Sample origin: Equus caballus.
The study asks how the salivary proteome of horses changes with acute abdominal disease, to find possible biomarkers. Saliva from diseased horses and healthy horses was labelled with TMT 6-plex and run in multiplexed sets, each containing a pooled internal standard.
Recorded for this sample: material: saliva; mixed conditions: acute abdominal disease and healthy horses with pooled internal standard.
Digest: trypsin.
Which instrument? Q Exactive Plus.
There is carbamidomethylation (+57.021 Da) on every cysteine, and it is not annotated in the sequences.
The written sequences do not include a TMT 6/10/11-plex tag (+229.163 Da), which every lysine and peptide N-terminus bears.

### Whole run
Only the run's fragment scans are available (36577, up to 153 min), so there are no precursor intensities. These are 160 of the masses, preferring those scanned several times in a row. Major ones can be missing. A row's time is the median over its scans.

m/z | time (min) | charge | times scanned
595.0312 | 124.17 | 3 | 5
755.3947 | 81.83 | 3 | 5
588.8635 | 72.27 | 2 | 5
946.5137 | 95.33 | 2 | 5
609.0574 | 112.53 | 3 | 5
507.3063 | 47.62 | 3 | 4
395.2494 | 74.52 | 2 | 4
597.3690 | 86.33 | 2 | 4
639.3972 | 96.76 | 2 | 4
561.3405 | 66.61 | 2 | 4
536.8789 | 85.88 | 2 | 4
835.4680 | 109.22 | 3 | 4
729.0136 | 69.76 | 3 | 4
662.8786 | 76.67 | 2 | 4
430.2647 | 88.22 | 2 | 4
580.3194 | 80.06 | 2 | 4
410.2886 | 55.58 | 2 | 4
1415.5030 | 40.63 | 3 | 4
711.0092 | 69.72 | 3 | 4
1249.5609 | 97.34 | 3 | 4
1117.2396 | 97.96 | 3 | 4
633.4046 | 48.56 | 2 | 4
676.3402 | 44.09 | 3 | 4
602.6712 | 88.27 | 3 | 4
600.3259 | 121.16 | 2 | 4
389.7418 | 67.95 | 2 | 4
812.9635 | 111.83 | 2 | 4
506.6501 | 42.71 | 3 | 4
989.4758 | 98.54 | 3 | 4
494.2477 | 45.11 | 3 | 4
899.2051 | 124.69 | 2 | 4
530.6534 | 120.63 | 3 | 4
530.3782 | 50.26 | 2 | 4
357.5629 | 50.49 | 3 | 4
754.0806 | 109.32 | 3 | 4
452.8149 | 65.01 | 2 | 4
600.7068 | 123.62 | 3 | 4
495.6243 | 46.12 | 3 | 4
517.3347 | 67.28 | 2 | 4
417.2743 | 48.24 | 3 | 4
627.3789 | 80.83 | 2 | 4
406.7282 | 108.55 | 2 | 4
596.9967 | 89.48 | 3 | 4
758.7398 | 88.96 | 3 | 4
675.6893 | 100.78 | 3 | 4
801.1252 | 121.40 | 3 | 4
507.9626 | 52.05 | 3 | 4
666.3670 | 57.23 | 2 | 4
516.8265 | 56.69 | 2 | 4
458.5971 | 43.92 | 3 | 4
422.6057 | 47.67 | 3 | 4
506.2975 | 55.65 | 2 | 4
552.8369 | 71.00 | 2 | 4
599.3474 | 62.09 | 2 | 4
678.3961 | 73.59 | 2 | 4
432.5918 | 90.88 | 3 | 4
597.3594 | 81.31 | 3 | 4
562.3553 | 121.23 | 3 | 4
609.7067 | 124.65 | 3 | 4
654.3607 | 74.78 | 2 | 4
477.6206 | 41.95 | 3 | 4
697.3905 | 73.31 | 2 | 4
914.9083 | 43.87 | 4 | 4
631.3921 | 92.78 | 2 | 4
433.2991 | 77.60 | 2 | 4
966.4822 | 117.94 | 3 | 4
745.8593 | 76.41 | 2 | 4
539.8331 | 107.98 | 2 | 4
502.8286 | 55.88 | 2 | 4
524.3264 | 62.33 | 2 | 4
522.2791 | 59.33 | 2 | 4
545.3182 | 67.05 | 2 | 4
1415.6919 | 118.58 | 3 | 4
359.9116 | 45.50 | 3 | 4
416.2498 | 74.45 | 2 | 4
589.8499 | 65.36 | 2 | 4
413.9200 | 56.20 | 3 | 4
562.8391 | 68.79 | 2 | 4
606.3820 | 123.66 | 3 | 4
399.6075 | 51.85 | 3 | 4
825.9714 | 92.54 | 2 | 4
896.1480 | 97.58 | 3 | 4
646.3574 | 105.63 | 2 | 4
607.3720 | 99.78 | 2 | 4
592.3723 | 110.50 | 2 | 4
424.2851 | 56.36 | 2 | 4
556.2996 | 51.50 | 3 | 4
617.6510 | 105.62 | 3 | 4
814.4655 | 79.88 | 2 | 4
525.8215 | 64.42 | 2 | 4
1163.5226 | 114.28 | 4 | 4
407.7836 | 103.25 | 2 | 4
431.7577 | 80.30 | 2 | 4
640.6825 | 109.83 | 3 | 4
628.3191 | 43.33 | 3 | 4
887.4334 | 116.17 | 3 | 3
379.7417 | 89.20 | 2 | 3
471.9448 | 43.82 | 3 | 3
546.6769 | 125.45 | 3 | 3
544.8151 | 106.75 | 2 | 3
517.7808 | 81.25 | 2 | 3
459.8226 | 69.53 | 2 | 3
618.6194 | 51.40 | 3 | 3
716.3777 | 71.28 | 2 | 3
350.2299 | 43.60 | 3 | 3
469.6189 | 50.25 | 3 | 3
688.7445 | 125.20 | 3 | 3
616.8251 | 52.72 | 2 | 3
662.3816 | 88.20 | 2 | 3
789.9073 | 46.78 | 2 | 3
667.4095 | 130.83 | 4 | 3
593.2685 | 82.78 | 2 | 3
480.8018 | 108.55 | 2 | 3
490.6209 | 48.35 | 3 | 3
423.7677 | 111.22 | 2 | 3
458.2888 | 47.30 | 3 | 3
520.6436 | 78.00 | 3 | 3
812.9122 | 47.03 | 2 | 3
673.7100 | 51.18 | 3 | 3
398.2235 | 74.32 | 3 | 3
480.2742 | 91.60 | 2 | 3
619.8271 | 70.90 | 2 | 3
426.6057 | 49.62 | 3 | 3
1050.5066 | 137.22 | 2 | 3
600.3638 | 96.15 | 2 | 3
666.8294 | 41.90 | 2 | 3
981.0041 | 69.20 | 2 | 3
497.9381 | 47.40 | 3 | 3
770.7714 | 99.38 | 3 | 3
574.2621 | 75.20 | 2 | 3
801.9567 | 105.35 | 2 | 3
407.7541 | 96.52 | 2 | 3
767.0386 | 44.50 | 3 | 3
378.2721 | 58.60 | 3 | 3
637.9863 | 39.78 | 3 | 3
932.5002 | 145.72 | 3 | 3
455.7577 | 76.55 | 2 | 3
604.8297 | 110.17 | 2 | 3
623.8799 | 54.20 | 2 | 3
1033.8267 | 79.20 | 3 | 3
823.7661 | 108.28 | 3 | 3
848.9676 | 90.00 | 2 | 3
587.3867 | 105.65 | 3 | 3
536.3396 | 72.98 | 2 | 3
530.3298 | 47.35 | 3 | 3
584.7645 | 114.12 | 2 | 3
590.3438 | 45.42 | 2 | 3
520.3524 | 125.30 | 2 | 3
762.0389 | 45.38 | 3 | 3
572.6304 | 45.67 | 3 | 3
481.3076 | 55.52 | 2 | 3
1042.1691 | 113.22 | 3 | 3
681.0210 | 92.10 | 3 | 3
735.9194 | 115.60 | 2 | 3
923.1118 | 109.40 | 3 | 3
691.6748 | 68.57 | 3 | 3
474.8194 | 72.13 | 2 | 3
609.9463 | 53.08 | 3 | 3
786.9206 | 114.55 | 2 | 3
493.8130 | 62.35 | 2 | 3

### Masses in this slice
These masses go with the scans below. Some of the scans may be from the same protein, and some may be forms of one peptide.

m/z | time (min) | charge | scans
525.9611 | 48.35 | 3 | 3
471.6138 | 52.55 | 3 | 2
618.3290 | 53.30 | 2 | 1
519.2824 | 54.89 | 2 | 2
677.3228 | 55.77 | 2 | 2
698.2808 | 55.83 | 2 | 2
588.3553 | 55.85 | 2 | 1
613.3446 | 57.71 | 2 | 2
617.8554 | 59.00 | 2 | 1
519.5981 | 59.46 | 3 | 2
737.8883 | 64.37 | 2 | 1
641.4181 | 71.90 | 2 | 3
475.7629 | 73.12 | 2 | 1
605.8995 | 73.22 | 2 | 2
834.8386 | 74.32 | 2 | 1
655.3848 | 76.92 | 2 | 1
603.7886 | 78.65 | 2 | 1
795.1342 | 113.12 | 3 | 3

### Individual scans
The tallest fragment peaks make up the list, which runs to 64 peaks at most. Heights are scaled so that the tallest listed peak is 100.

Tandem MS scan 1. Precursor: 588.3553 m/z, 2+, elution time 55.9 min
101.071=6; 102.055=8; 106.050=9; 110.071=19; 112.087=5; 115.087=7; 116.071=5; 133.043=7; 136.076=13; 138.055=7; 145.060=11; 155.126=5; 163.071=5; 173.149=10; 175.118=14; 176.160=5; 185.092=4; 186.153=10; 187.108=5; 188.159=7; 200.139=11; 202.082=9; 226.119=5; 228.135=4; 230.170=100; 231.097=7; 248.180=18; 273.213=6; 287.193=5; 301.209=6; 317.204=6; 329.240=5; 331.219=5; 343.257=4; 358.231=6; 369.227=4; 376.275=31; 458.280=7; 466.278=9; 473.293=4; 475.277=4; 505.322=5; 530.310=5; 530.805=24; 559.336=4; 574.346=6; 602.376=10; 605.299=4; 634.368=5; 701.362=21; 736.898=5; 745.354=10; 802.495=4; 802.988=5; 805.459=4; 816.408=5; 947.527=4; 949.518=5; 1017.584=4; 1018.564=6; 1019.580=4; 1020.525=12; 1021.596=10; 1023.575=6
Explained peaks: 376.275: y1, 505.322: y2, 602.376: y3, 802.495: y5, 287.193: b1, 475.277: b3, 574.346: b4, 102.055: immonium E, 230.170: tag ion
Best match: GSTVPEK (prob. 75%); or something else (prob. 25%)
Protein: Haptoglobin (LOC100067869, F6XWM5), if the peptide is right

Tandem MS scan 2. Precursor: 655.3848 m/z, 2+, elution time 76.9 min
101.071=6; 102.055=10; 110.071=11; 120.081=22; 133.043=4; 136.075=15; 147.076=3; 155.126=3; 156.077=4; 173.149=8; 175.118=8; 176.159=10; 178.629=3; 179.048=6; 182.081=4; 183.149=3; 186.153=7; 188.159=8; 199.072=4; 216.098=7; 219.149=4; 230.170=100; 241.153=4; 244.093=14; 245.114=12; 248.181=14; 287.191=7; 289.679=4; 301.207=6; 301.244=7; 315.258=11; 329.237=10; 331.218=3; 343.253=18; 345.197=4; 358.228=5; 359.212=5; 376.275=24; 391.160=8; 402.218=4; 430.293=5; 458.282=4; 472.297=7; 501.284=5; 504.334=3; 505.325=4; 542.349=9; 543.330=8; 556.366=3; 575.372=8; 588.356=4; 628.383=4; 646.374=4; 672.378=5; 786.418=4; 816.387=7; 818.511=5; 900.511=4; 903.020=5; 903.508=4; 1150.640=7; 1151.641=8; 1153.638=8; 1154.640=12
Explained peaks: -
Best match: none found

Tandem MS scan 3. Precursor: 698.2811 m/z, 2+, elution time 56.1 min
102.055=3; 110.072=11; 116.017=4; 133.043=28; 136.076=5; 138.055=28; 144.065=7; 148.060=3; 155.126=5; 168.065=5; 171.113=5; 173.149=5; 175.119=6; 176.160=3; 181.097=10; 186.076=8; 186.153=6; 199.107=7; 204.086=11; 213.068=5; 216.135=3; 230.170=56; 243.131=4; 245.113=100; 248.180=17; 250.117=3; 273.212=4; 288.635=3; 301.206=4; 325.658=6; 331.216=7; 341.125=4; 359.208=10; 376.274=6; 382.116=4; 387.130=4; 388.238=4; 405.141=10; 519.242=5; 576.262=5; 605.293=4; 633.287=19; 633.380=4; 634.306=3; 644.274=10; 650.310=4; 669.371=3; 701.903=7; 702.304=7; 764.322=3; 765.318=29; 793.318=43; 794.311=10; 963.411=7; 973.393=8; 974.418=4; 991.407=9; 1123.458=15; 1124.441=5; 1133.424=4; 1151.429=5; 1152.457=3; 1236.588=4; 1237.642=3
Explained peaks: 148.060: y1, 245.113: y2, 405.141: y3, 359.208: b1, 519.242: b2, 576.262: b3, 633.287: b4, 793.318: b5, 991.407: b7, 1151.429: b8, 387.130: y3-H2O, 973.393: b7-H2O, 1133.424: b8-H2O, 331.216: a1, 605.293: a4, 765.318: a5, 102.055: immonium E, 133.043: immonium C(cam), 230.170: tag ion
Best match: ECGGCPTCPE (prob. 99%)
Protein: Ig-like domain-containing protein (H9GZT5)

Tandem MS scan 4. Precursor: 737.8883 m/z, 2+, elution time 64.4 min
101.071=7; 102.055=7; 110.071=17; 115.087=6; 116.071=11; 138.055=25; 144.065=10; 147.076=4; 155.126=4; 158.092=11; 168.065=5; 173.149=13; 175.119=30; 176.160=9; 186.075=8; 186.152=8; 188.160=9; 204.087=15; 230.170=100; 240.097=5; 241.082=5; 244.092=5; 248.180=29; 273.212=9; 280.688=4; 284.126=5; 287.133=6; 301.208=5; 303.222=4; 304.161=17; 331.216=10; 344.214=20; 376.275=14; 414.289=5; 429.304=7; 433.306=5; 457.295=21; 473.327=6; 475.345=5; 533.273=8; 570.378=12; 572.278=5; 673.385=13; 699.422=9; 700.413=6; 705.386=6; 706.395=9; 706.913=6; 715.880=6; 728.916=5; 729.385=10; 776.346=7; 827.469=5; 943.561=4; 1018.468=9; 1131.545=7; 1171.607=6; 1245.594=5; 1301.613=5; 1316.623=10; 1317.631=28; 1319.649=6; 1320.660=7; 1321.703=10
Explained peaks: 175.119: y1, 304.161: y2, 776.346: y6, 1018.468: y8, 1131.545: y9, 344.214: b1, 457.295: b2, 570.378: b3, 699.422: b4, 827.469: b5, 1171.607: b8, 158.092: y1-NH3, 287.133: y2-NH3, 429.304: a2, 729.385: precursor-NH3++, 101.071: immonium Q, 102.055: immonium E, 230.170: tag ion
Best match: NLIEQTNEER (prob. 99%)
Protein: Clusterin (CLU, Q29482)

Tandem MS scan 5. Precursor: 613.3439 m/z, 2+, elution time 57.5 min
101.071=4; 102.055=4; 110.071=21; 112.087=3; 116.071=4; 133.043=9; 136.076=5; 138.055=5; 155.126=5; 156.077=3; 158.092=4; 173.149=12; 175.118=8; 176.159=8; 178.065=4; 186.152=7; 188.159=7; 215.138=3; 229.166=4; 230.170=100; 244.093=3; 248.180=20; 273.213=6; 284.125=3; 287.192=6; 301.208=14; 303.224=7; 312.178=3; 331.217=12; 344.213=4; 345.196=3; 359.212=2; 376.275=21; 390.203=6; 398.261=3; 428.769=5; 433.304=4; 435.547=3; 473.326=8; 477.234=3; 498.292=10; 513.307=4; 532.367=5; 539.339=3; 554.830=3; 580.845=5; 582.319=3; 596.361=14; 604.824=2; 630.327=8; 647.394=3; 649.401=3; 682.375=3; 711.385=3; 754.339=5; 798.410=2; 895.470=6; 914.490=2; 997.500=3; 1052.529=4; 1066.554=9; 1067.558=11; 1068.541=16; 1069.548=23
Explained peaks: 376.275: y1, 539.339: y2, 596.361: y3, 711.385: y4, 798.410: y5, 895.470: y6, 331.217: b1, 630.327: b4, 303.224: a1, 604.824: precursor-NH3++, 136.076: immonium Y, 230.170: tag ion
Best match: TPSN[Deamidated]GYK (prob. 99%)
Protein: Desmocollin 2 (DSC2, F6UVP2)

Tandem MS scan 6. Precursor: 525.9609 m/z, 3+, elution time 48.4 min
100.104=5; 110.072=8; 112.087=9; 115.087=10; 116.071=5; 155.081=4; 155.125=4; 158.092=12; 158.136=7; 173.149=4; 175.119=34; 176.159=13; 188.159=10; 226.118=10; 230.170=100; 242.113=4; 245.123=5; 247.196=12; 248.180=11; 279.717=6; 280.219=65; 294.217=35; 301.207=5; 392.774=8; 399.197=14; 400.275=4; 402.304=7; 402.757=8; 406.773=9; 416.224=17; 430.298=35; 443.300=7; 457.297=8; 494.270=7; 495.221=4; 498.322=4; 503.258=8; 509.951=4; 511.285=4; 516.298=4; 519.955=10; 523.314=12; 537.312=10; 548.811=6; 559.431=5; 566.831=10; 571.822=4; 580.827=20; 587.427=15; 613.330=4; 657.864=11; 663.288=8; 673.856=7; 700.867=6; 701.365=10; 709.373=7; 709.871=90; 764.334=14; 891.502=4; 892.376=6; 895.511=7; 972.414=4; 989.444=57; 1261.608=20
Explained peaks: 175.119: y1, 416.224: y4, 503.258: y5, 663.288: y6, 764.334: y7, 989.444: y9, 495.221: y9++, 587.427: b1, 294.217: b1++, 406.773: b3++, 457.297: b4++, 537.312: b5++, 580.827: b6++, 657.864: b8++, 158.092: y1-NH3, 245.123: y2-NH3, 399.197: y4-NH3, 972.414: y9-NH3, 571.822: b6-H2O++, 559.431: a1, 519.955: precursor-H2O+++, 242.113: int SPG, 112.087: immonium R-NH3, 230.170: tag ion
Best match: KPQTCSPGSR (prob. 99%)
Protein: Lymphocyte antigen 6 family member D (LY6D, F7B610)

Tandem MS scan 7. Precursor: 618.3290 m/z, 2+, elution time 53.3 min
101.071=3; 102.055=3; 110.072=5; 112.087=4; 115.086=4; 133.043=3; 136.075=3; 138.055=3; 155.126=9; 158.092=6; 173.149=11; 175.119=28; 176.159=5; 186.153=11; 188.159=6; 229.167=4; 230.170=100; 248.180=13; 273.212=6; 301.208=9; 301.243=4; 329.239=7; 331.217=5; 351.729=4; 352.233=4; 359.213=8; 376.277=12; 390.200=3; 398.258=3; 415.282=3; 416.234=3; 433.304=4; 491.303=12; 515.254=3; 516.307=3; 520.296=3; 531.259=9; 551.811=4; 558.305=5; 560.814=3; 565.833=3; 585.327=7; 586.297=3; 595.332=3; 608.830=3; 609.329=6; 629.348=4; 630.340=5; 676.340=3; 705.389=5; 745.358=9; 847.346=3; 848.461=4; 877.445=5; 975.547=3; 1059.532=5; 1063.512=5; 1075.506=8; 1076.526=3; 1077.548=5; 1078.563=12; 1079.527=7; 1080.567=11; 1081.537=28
Explained peaks: 491.303: y2, 877.445: y6, 359.213: b1, 416.234: b2, 531.259: b3, 745.358: b5, 551.811: b6++, 331.217: a1, 609.329: precursor-H2O++, 102.055: immonium E, 230.170: tag ion
Best match: EGDVDKD (prob. 80%); or something else (prob. 20%)
Protein: protein-glutamine gamma-glutamyltransferase (TGM3, F6YMM5), if the peptide is right

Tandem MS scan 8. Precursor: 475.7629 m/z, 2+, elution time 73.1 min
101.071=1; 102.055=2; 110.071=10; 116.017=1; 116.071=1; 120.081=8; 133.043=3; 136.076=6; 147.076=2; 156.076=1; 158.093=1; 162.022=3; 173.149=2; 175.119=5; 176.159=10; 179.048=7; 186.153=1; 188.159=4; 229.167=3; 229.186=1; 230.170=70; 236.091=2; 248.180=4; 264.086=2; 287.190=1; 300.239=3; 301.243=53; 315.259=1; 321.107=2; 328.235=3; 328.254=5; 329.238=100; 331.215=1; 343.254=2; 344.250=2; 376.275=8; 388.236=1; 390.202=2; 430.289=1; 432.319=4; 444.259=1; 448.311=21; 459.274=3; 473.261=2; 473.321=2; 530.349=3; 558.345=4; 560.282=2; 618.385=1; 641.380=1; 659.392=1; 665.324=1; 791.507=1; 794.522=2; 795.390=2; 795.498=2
Explained peaks: 179.048: y1, 287.190: b1, 388.236: b2, 459.274: b3, 558.345: b4, 659.392: b5, 641.380: b5-H2O, 530.349: a4, 133.043: immonium C(cam), 230.170: tag ion
Best match: GTAVTLC (prob. 70%); or something else (prob. 30%)
Protein: Lymphocyte antigen 6 family member D (LY6D, F7B610), if the peptide is right

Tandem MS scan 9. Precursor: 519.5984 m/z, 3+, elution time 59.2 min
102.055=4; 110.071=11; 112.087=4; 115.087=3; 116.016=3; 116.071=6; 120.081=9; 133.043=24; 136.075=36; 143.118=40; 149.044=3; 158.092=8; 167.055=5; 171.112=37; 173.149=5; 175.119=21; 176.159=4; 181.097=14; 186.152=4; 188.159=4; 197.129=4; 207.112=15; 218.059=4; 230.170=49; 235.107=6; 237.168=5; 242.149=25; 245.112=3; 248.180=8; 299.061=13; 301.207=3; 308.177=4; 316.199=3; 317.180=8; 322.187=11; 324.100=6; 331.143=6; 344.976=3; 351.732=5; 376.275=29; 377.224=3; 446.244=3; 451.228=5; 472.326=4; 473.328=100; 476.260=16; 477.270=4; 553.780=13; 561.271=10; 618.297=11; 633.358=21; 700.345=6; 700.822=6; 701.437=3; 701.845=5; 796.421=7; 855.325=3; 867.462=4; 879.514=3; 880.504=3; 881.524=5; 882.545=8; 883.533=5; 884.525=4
Explained peaks: 175.119: y1, 322.187: y2, 451.228: y3, 855.325: y6, 351.732: b2++, 553.780: b5++, 618.297: b6++, 158.092: y1-NH3, 102.055: immonium E, 112.087: immonium R-NH3, 120.081: immonium F, 133.043: immonium C(cam), 230.170: tag ion
Best match: KDECDEFR (prob. 90%)
Protein: Serine peptidase inhibitor Kazal type 5 (SPINK5, F6W1Z1)

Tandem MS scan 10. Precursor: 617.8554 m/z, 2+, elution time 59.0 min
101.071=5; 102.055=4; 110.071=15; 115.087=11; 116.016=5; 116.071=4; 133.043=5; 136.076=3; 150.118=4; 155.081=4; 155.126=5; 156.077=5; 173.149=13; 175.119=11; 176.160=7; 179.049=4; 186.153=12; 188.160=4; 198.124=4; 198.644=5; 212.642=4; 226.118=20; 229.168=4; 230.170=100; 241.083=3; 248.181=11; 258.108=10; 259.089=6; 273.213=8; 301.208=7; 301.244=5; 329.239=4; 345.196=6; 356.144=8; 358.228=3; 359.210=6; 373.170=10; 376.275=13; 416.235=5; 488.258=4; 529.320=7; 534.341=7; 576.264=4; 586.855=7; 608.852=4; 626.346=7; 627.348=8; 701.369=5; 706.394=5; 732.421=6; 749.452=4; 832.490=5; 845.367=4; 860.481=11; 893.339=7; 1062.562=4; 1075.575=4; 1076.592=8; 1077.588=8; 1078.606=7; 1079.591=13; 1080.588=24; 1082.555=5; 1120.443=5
Explained peaks: -
Best match: unknown

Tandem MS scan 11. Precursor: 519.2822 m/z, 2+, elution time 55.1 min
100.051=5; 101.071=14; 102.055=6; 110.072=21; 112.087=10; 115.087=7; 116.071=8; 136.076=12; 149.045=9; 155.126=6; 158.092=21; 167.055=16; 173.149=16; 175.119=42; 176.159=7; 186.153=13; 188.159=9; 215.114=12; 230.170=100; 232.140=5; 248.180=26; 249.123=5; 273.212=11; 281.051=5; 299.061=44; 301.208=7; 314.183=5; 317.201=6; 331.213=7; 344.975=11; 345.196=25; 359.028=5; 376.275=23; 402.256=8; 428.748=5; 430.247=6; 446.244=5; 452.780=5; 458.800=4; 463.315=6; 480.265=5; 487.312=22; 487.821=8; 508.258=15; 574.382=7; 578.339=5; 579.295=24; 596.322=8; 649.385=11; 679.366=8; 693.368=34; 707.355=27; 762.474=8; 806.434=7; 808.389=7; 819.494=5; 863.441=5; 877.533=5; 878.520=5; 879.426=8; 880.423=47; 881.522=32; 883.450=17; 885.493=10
Explained peaks: 175.119: y1, 232.140: y2, 331.213: y3, 693.368: y6, 345.196: b1, 508.258: b2, 579.295: b3, 707.355: b4, 806.434: b5, 863.441: b6, 158.092: y1-NH3, 215.114: y2-NH3, 314.183: y3-NH3, 317.201: a1, 480.265: a2, 101.071: immonium Q, 112.087: immonium R-NH3, 136.076: immonium Y, 230.170: tag ion
Best match: DYAQVGR (prob. 98%)
Protein: Haptoglobin (LOC100067869, F6XWM5)

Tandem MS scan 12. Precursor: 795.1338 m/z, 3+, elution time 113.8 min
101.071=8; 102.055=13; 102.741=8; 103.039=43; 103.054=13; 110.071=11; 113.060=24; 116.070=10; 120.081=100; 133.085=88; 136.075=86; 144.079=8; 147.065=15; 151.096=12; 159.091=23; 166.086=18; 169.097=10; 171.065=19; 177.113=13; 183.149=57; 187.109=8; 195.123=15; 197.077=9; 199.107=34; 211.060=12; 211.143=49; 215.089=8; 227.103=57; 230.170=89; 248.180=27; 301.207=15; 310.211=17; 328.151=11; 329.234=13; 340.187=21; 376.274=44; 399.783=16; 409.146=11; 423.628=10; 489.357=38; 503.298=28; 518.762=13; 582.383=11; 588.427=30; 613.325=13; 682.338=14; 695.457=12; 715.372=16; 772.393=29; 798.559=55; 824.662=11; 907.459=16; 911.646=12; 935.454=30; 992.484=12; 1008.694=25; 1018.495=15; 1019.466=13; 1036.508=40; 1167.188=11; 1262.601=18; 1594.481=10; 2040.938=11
Explained peaks: 376.274: y1, 489.357: y2, 588.427: y3, 798.559: y5, 399.783: y5++, 911.646: y6, 1008.694: y7, 301.207: b1, 503.298: b3, 715.372: b5, 772.393: b6, 935.454: b7, 1036.508: b8, 1262.601: b10, 1018.495: b8-H2O, 310.211: int PLV, 328.151: int TPE, 340.187: int PEL, 102.055: immonium E, 136.075: immonium Y, 230.170: tag ion
Best match: ATTPDGYTPELPLPLVIK (prob. 99%)
Protein: Desmocollin 2 (DSC2, F6UVP2)

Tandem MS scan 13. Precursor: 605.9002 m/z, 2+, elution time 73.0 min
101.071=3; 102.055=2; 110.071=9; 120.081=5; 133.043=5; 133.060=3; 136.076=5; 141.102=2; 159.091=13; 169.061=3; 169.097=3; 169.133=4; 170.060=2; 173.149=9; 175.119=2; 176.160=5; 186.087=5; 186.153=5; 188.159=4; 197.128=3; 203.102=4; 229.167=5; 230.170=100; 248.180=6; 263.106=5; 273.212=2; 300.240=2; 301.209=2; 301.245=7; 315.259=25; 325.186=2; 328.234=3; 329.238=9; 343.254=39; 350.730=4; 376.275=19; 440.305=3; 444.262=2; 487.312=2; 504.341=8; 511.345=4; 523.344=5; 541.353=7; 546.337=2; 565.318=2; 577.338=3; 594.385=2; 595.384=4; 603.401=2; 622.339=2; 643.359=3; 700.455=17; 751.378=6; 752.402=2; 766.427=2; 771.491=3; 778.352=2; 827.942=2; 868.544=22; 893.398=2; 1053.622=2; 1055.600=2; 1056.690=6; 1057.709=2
Explained peaks: 376.275: y1, 603.401: y3, 700.455: y4, 350.730: y4++, 771.491: y5, 868.544: y6, 343.254: b1, 440.305: b2, 511.345: b3, 487.312: y2-NH3, 315.259: a1, 325.186: int PVQ, 101.071: immonium Q, 230.170: tag ion
Best match: LPAPVQK (prob. 99%)
Protein: Ig-like domain-containing protein (H9GZT5)

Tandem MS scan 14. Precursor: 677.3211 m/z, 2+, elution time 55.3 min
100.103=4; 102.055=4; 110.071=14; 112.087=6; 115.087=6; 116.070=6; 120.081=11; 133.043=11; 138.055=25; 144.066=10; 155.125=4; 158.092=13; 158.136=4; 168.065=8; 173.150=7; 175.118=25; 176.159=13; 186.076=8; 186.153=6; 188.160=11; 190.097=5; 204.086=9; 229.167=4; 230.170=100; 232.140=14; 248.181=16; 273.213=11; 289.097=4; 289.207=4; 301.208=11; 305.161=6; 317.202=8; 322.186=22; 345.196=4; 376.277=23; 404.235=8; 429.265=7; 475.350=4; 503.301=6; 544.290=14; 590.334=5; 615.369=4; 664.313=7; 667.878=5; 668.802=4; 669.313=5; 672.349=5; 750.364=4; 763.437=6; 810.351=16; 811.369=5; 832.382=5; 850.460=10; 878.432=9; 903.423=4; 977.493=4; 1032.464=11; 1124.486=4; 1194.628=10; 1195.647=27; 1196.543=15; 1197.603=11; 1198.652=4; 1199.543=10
Explained peaks: 175.118: y1, 322.186: y2, 810.351: y6, 301.208: b1, 429.265: b2, 544.290: b3, 672.349: b4, 832.382: b5, 903.423: b6, 1032.464: b7, 158.092: y1-NH3, 305.161: y2-NH3, 273.213: a1, 668.802: precursor-NH3++, 102.055: immonium E, 112.087: immonium R-NH3, 120.081: immonium F, 133.043: immonium C(cam), 230.170: tag ion
Best match: AQDQCAEFR (prob. 90%)
Protein: Serine peptidase inhibitor Kazal type 5 (SPINK5, F6W1Z1)

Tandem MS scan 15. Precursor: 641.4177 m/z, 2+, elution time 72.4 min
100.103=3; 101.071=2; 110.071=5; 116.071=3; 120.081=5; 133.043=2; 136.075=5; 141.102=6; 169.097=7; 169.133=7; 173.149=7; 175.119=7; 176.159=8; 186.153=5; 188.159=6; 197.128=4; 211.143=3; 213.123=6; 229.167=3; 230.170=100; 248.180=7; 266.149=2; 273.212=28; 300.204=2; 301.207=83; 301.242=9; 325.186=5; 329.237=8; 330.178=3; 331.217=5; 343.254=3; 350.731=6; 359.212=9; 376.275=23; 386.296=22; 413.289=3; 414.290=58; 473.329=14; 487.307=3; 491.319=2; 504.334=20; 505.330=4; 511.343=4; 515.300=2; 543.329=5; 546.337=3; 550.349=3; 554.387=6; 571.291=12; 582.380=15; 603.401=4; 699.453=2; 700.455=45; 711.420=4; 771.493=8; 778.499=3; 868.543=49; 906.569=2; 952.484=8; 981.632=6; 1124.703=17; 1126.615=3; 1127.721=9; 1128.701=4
Against scan 13, the neutral mass is about 71.03 Da heavier. Recurring here: scan 13's y1, y3, y4, y4++, y5 and y6. Shifted by that mass: scan 13's b1 to 414.290 (b2 here), b2 to 511.343 (b3 here), b3 to 582.380 (b4 here).
Explained peaks: 376.275: y1, 504.334: y2, 603.401: y3, 700.455: y4, 350.731: y4++, 771.493: y5, 868.543: y6, 981.632: y7, 491.319: y7++, 301.207: b1, 414.290: b2, 511.343: b3, 582.380: b4, 778.499: b6, 487.307: y2-NH3, 273.212: a1, 386.296: a2, 554.387: a4, 141.102: int PA-CO, 169.097: int PA, 169.133: int PV-CO, 197.128: int PV, 211.143: int LP, 266.149: int PAP, 325.186: int PVQ, 101.071: immonium Q, 230.170: tag ion
Best match: ALPAPVQK (prob. 99%)
Protein: Ig-like domain-containing protein (H9GZT5)

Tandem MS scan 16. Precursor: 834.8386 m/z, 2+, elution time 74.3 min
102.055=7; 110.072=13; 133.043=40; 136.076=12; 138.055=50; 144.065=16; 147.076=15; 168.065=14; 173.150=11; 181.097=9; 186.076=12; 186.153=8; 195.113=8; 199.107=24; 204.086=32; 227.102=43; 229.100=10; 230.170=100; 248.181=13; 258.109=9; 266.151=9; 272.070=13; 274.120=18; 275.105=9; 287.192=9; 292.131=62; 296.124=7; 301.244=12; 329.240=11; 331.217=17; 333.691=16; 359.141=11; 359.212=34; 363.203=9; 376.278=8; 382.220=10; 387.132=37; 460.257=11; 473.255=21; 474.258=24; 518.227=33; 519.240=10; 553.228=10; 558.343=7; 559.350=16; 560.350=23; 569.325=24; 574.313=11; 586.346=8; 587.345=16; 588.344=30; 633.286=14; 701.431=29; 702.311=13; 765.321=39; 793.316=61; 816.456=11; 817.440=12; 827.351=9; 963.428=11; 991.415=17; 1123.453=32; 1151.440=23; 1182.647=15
Compared with scan 3, this peptide measures about 273.12 Da heavier. Shared peaks include scan 3's b1, b2, b4, b5, b7 and b8. Shifted by that mass: that scan's y2 to 518.227 (y4 here).
Explained peaks: 292.131: y2, 518.227: y4, 359.212: b1, 519.240: b2, 633.286: b4, 793.316: b5, 991.415: b7, 1151.440: b8, 274.120: y2-H2O, 331.217: a1, 765.321: a5, 1123.453: a8, 387.132: int CPE, 102.055: immonium E, 133.043: immonium C(cam), 230.170: tag ion
Best match: ECGGCPTCPECL (prob. 99%)
Protein: Ig-like domain-containing protein (H9GZT5)

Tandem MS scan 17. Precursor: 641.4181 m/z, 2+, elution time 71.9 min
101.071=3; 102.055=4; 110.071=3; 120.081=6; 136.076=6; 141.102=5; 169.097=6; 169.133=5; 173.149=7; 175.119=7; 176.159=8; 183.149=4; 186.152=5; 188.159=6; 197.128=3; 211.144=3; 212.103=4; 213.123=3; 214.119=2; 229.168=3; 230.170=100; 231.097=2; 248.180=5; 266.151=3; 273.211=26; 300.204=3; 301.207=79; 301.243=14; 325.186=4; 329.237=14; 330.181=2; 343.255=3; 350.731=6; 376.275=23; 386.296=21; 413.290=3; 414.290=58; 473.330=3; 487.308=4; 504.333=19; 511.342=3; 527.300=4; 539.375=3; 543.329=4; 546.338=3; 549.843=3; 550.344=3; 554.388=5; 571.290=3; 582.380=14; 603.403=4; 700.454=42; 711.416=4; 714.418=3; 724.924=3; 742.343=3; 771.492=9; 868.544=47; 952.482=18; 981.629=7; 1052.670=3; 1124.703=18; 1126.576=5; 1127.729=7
Same precursor as scan 15. Recurring here: scan 15's y1, y2, y3, y4, y4++, y5, y6 and y7.
Explained peaks: 376.275: y1, 504.333: y2, 603.403: y3, 700.454: y4, 350.731: y4++, 771.492: y5, 868.544: y6, 981.629: y7, 301.207: b1, 414.290: b2, 511.342: b3, 582.380: b4, 487.308: y2-NH3, 273.211: a1, 386.296: a2, 554.388: a4, 141.102: int PA-CO, 169.097: int PA, 169.133: int PV-CO, 183.149: int LP-CO, 197.128: int PV, 211.144: int LP, 266.151: int PAP, 325.186: int PVQ, 101.071: immonium Q, 230.170: tag ion
Best match: ALPAPVQK (prob. 99%)
Protein: Ig-like domain-containing protein (H9GZT5)

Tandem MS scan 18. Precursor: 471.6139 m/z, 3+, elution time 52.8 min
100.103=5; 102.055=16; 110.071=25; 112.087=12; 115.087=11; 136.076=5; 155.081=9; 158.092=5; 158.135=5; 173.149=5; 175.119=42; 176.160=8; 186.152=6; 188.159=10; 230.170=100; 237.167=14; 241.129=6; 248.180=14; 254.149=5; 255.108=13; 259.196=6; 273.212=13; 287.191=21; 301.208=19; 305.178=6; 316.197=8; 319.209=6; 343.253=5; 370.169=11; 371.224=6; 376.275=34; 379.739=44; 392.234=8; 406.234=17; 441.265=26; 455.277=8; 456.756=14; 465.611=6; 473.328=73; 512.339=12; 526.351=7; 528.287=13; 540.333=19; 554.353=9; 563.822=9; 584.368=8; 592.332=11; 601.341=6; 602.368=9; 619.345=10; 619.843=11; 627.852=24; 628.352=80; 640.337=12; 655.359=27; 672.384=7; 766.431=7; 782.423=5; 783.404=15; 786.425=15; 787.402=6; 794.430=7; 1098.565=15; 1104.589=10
Explained peaks: 376.275: y1, 473.328: y2, 237.167: y2++, 602.368: y3, 379.739: y4++, 563.822: y8++, 287.191: b1, 441.265: b3, 540.333: b4, 655.359: b5, 406.234: b6++, 371.224: y4-NH3++, 794.430: b6-NH3, 259.196: a1, 512.339: a4, 465.611: precursor-H2O+++, 254.149: int PGV, 102.055: immonium E, 112.087: immonium R-NH3, 230.170: tag ion
Best match: GPGVDREPK (prob. 99%)
Protein: Desmocollin 2 (DSC2, F6UVP2)

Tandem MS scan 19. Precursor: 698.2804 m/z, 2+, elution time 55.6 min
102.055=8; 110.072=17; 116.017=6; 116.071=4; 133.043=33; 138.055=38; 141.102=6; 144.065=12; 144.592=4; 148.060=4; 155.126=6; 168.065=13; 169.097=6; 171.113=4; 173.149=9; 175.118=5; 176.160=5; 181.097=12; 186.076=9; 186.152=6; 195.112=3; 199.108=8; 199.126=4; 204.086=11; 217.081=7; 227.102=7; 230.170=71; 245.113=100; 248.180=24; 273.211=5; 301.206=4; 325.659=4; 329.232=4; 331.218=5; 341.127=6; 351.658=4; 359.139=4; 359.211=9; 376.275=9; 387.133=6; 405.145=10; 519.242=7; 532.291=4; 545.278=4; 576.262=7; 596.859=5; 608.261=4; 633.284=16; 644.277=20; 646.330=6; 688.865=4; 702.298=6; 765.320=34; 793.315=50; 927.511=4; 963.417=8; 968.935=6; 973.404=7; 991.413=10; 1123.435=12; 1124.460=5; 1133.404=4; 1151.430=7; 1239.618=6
The same precursor as scan 3. Recurring here: that scan's b2, b3, b4, b5, b7, y1, y2 and y3.
Explained peaks: 148.060: y1, 245.113: y2, 405.145: y3, 359.211: b1, 519.242: b2, 576.262: b3, 633.284: b4, 793.315: b5, 991.413: b7, 227.102: y2-H2O, 387.133: y3-H2O, 973.404: b7-H2O, 331.218: a1, 765.320: a5, 963.417: a7, 341.127: int CPT-H2O, 359.139: int CPT, 102.055: immonium E, 133.043: immonium C(cam), 230.170: tag ion
Best match: ECGGCPTCPE (prob. 99%)
Protein: Ig-like domain-containing protein (H9GZT5)

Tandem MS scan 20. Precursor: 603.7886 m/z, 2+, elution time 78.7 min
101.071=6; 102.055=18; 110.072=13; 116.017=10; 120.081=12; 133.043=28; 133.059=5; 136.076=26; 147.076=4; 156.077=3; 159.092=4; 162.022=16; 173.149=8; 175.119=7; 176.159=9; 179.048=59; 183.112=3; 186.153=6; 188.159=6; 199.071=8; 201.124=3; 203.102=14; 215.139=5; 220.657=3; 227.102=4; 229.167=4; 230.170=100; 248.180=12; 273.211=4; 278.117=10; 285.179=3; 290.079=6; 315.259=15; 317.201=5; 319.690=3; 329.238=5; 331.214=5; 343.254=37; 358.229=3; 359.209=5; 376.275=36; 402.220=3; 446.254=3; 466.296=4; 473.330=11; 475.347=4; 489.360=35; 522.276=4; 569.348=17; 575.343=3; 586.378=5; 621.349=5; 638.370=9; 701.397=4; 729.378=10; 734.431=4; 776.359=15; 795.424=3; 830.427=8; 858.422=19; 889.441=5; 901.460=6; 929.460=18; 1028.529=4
Explained peaks: 179.048: y1, 278.117: y2, 343.254: b1, 569.348: b3, 729.378: b4, 858.422: b5, 929.460: b6, 1028.529: b7, 315.259: a1, 830.427: a5, 901.460: a6, 102.055: immonium E, 133.043: immonium C(cam), 230.170: tag ion
Best match: LPECEAVC (prob. 99%)
Protein: Haptoglobin (LOC100067869, F6XWM5)

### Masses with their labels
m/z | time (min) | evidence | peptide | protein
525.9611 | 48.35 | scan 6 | KPQTCSPGSR | LY6D
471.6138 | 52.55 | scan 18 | GPGVDREPK | DSC2
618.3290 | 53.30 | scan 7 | EGDVDKD (uncertain) | TGM3, if the peptide is right
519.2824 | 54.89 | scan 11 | DYAQVGR | Haptoglobin (F6XWM5)
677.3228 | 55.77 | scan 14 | AQDQCAEFR | SPINK5
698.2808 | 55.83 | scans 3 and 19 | ECGGCPTCPE | Ig-like domain-containing protein (H9GZT5)
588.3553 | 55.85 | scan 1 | GSTVPEK (uncertain) | Haptoglobin (F6XWM5), if the peptide is right
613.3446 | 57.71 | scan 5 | TPSN[Deamidated]GYK | DSC2
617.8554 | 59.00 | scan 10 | unassigned | -
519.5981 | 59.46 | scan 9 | KDECDEFR | SPINK5
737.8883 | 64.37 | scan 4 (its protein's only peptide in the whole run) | NLIEQTNEER | CLU (rests on one peptide)
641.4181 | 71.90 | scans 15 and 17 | ALPAPVQK | Ig-like domain-containing protein (H9GZT5)
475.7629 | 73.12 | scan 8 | GTAVTLC (uncertain) | LY6D, if the peptide is right
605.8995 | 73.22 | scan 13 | LPAPVQK | Ig-like domain-containing protein (H9GZT5)
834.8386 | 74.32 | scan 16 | ECGGCPTCPECL | Ig-like domain-containing protein (H9GZT5)
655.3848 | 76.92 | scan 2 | unassigned | -
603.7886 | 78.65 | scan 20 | LPECEAVC | Haptoglobin (F6XWM5)
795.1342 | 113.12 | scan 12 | ATTPDGYTPELPLPLVIK | DSC2

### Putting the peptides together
- Scans 3, 13, 15, 16, 17 and 19: 4 peptides of Ig-like domain-containing protein (H9GZT5). These scans cover residues 198-209 and 302-309 of its 493 residues.
- Scans 5, 12 and 18: 3 peptides of Desmocollin 2 (DSC2, F6UVP2). These scans cover residues 172-180, 212-229 and 485-491 of its 897 residues.
- Scans 9 and 14: 2 peptides of Serine peptidase inhibitor Kazal type 5 (SPINK5, F6W1Z1). These scans cover residues 639-647 and 707-714 of its 994 residues.
- Scans 11 and 20: 2 peptides of Haptoglobin (LOC100067869, F6XWM5). These scans cover residues 102-109 and 231-237 of its 366 residues. Scan 1 may belong here too.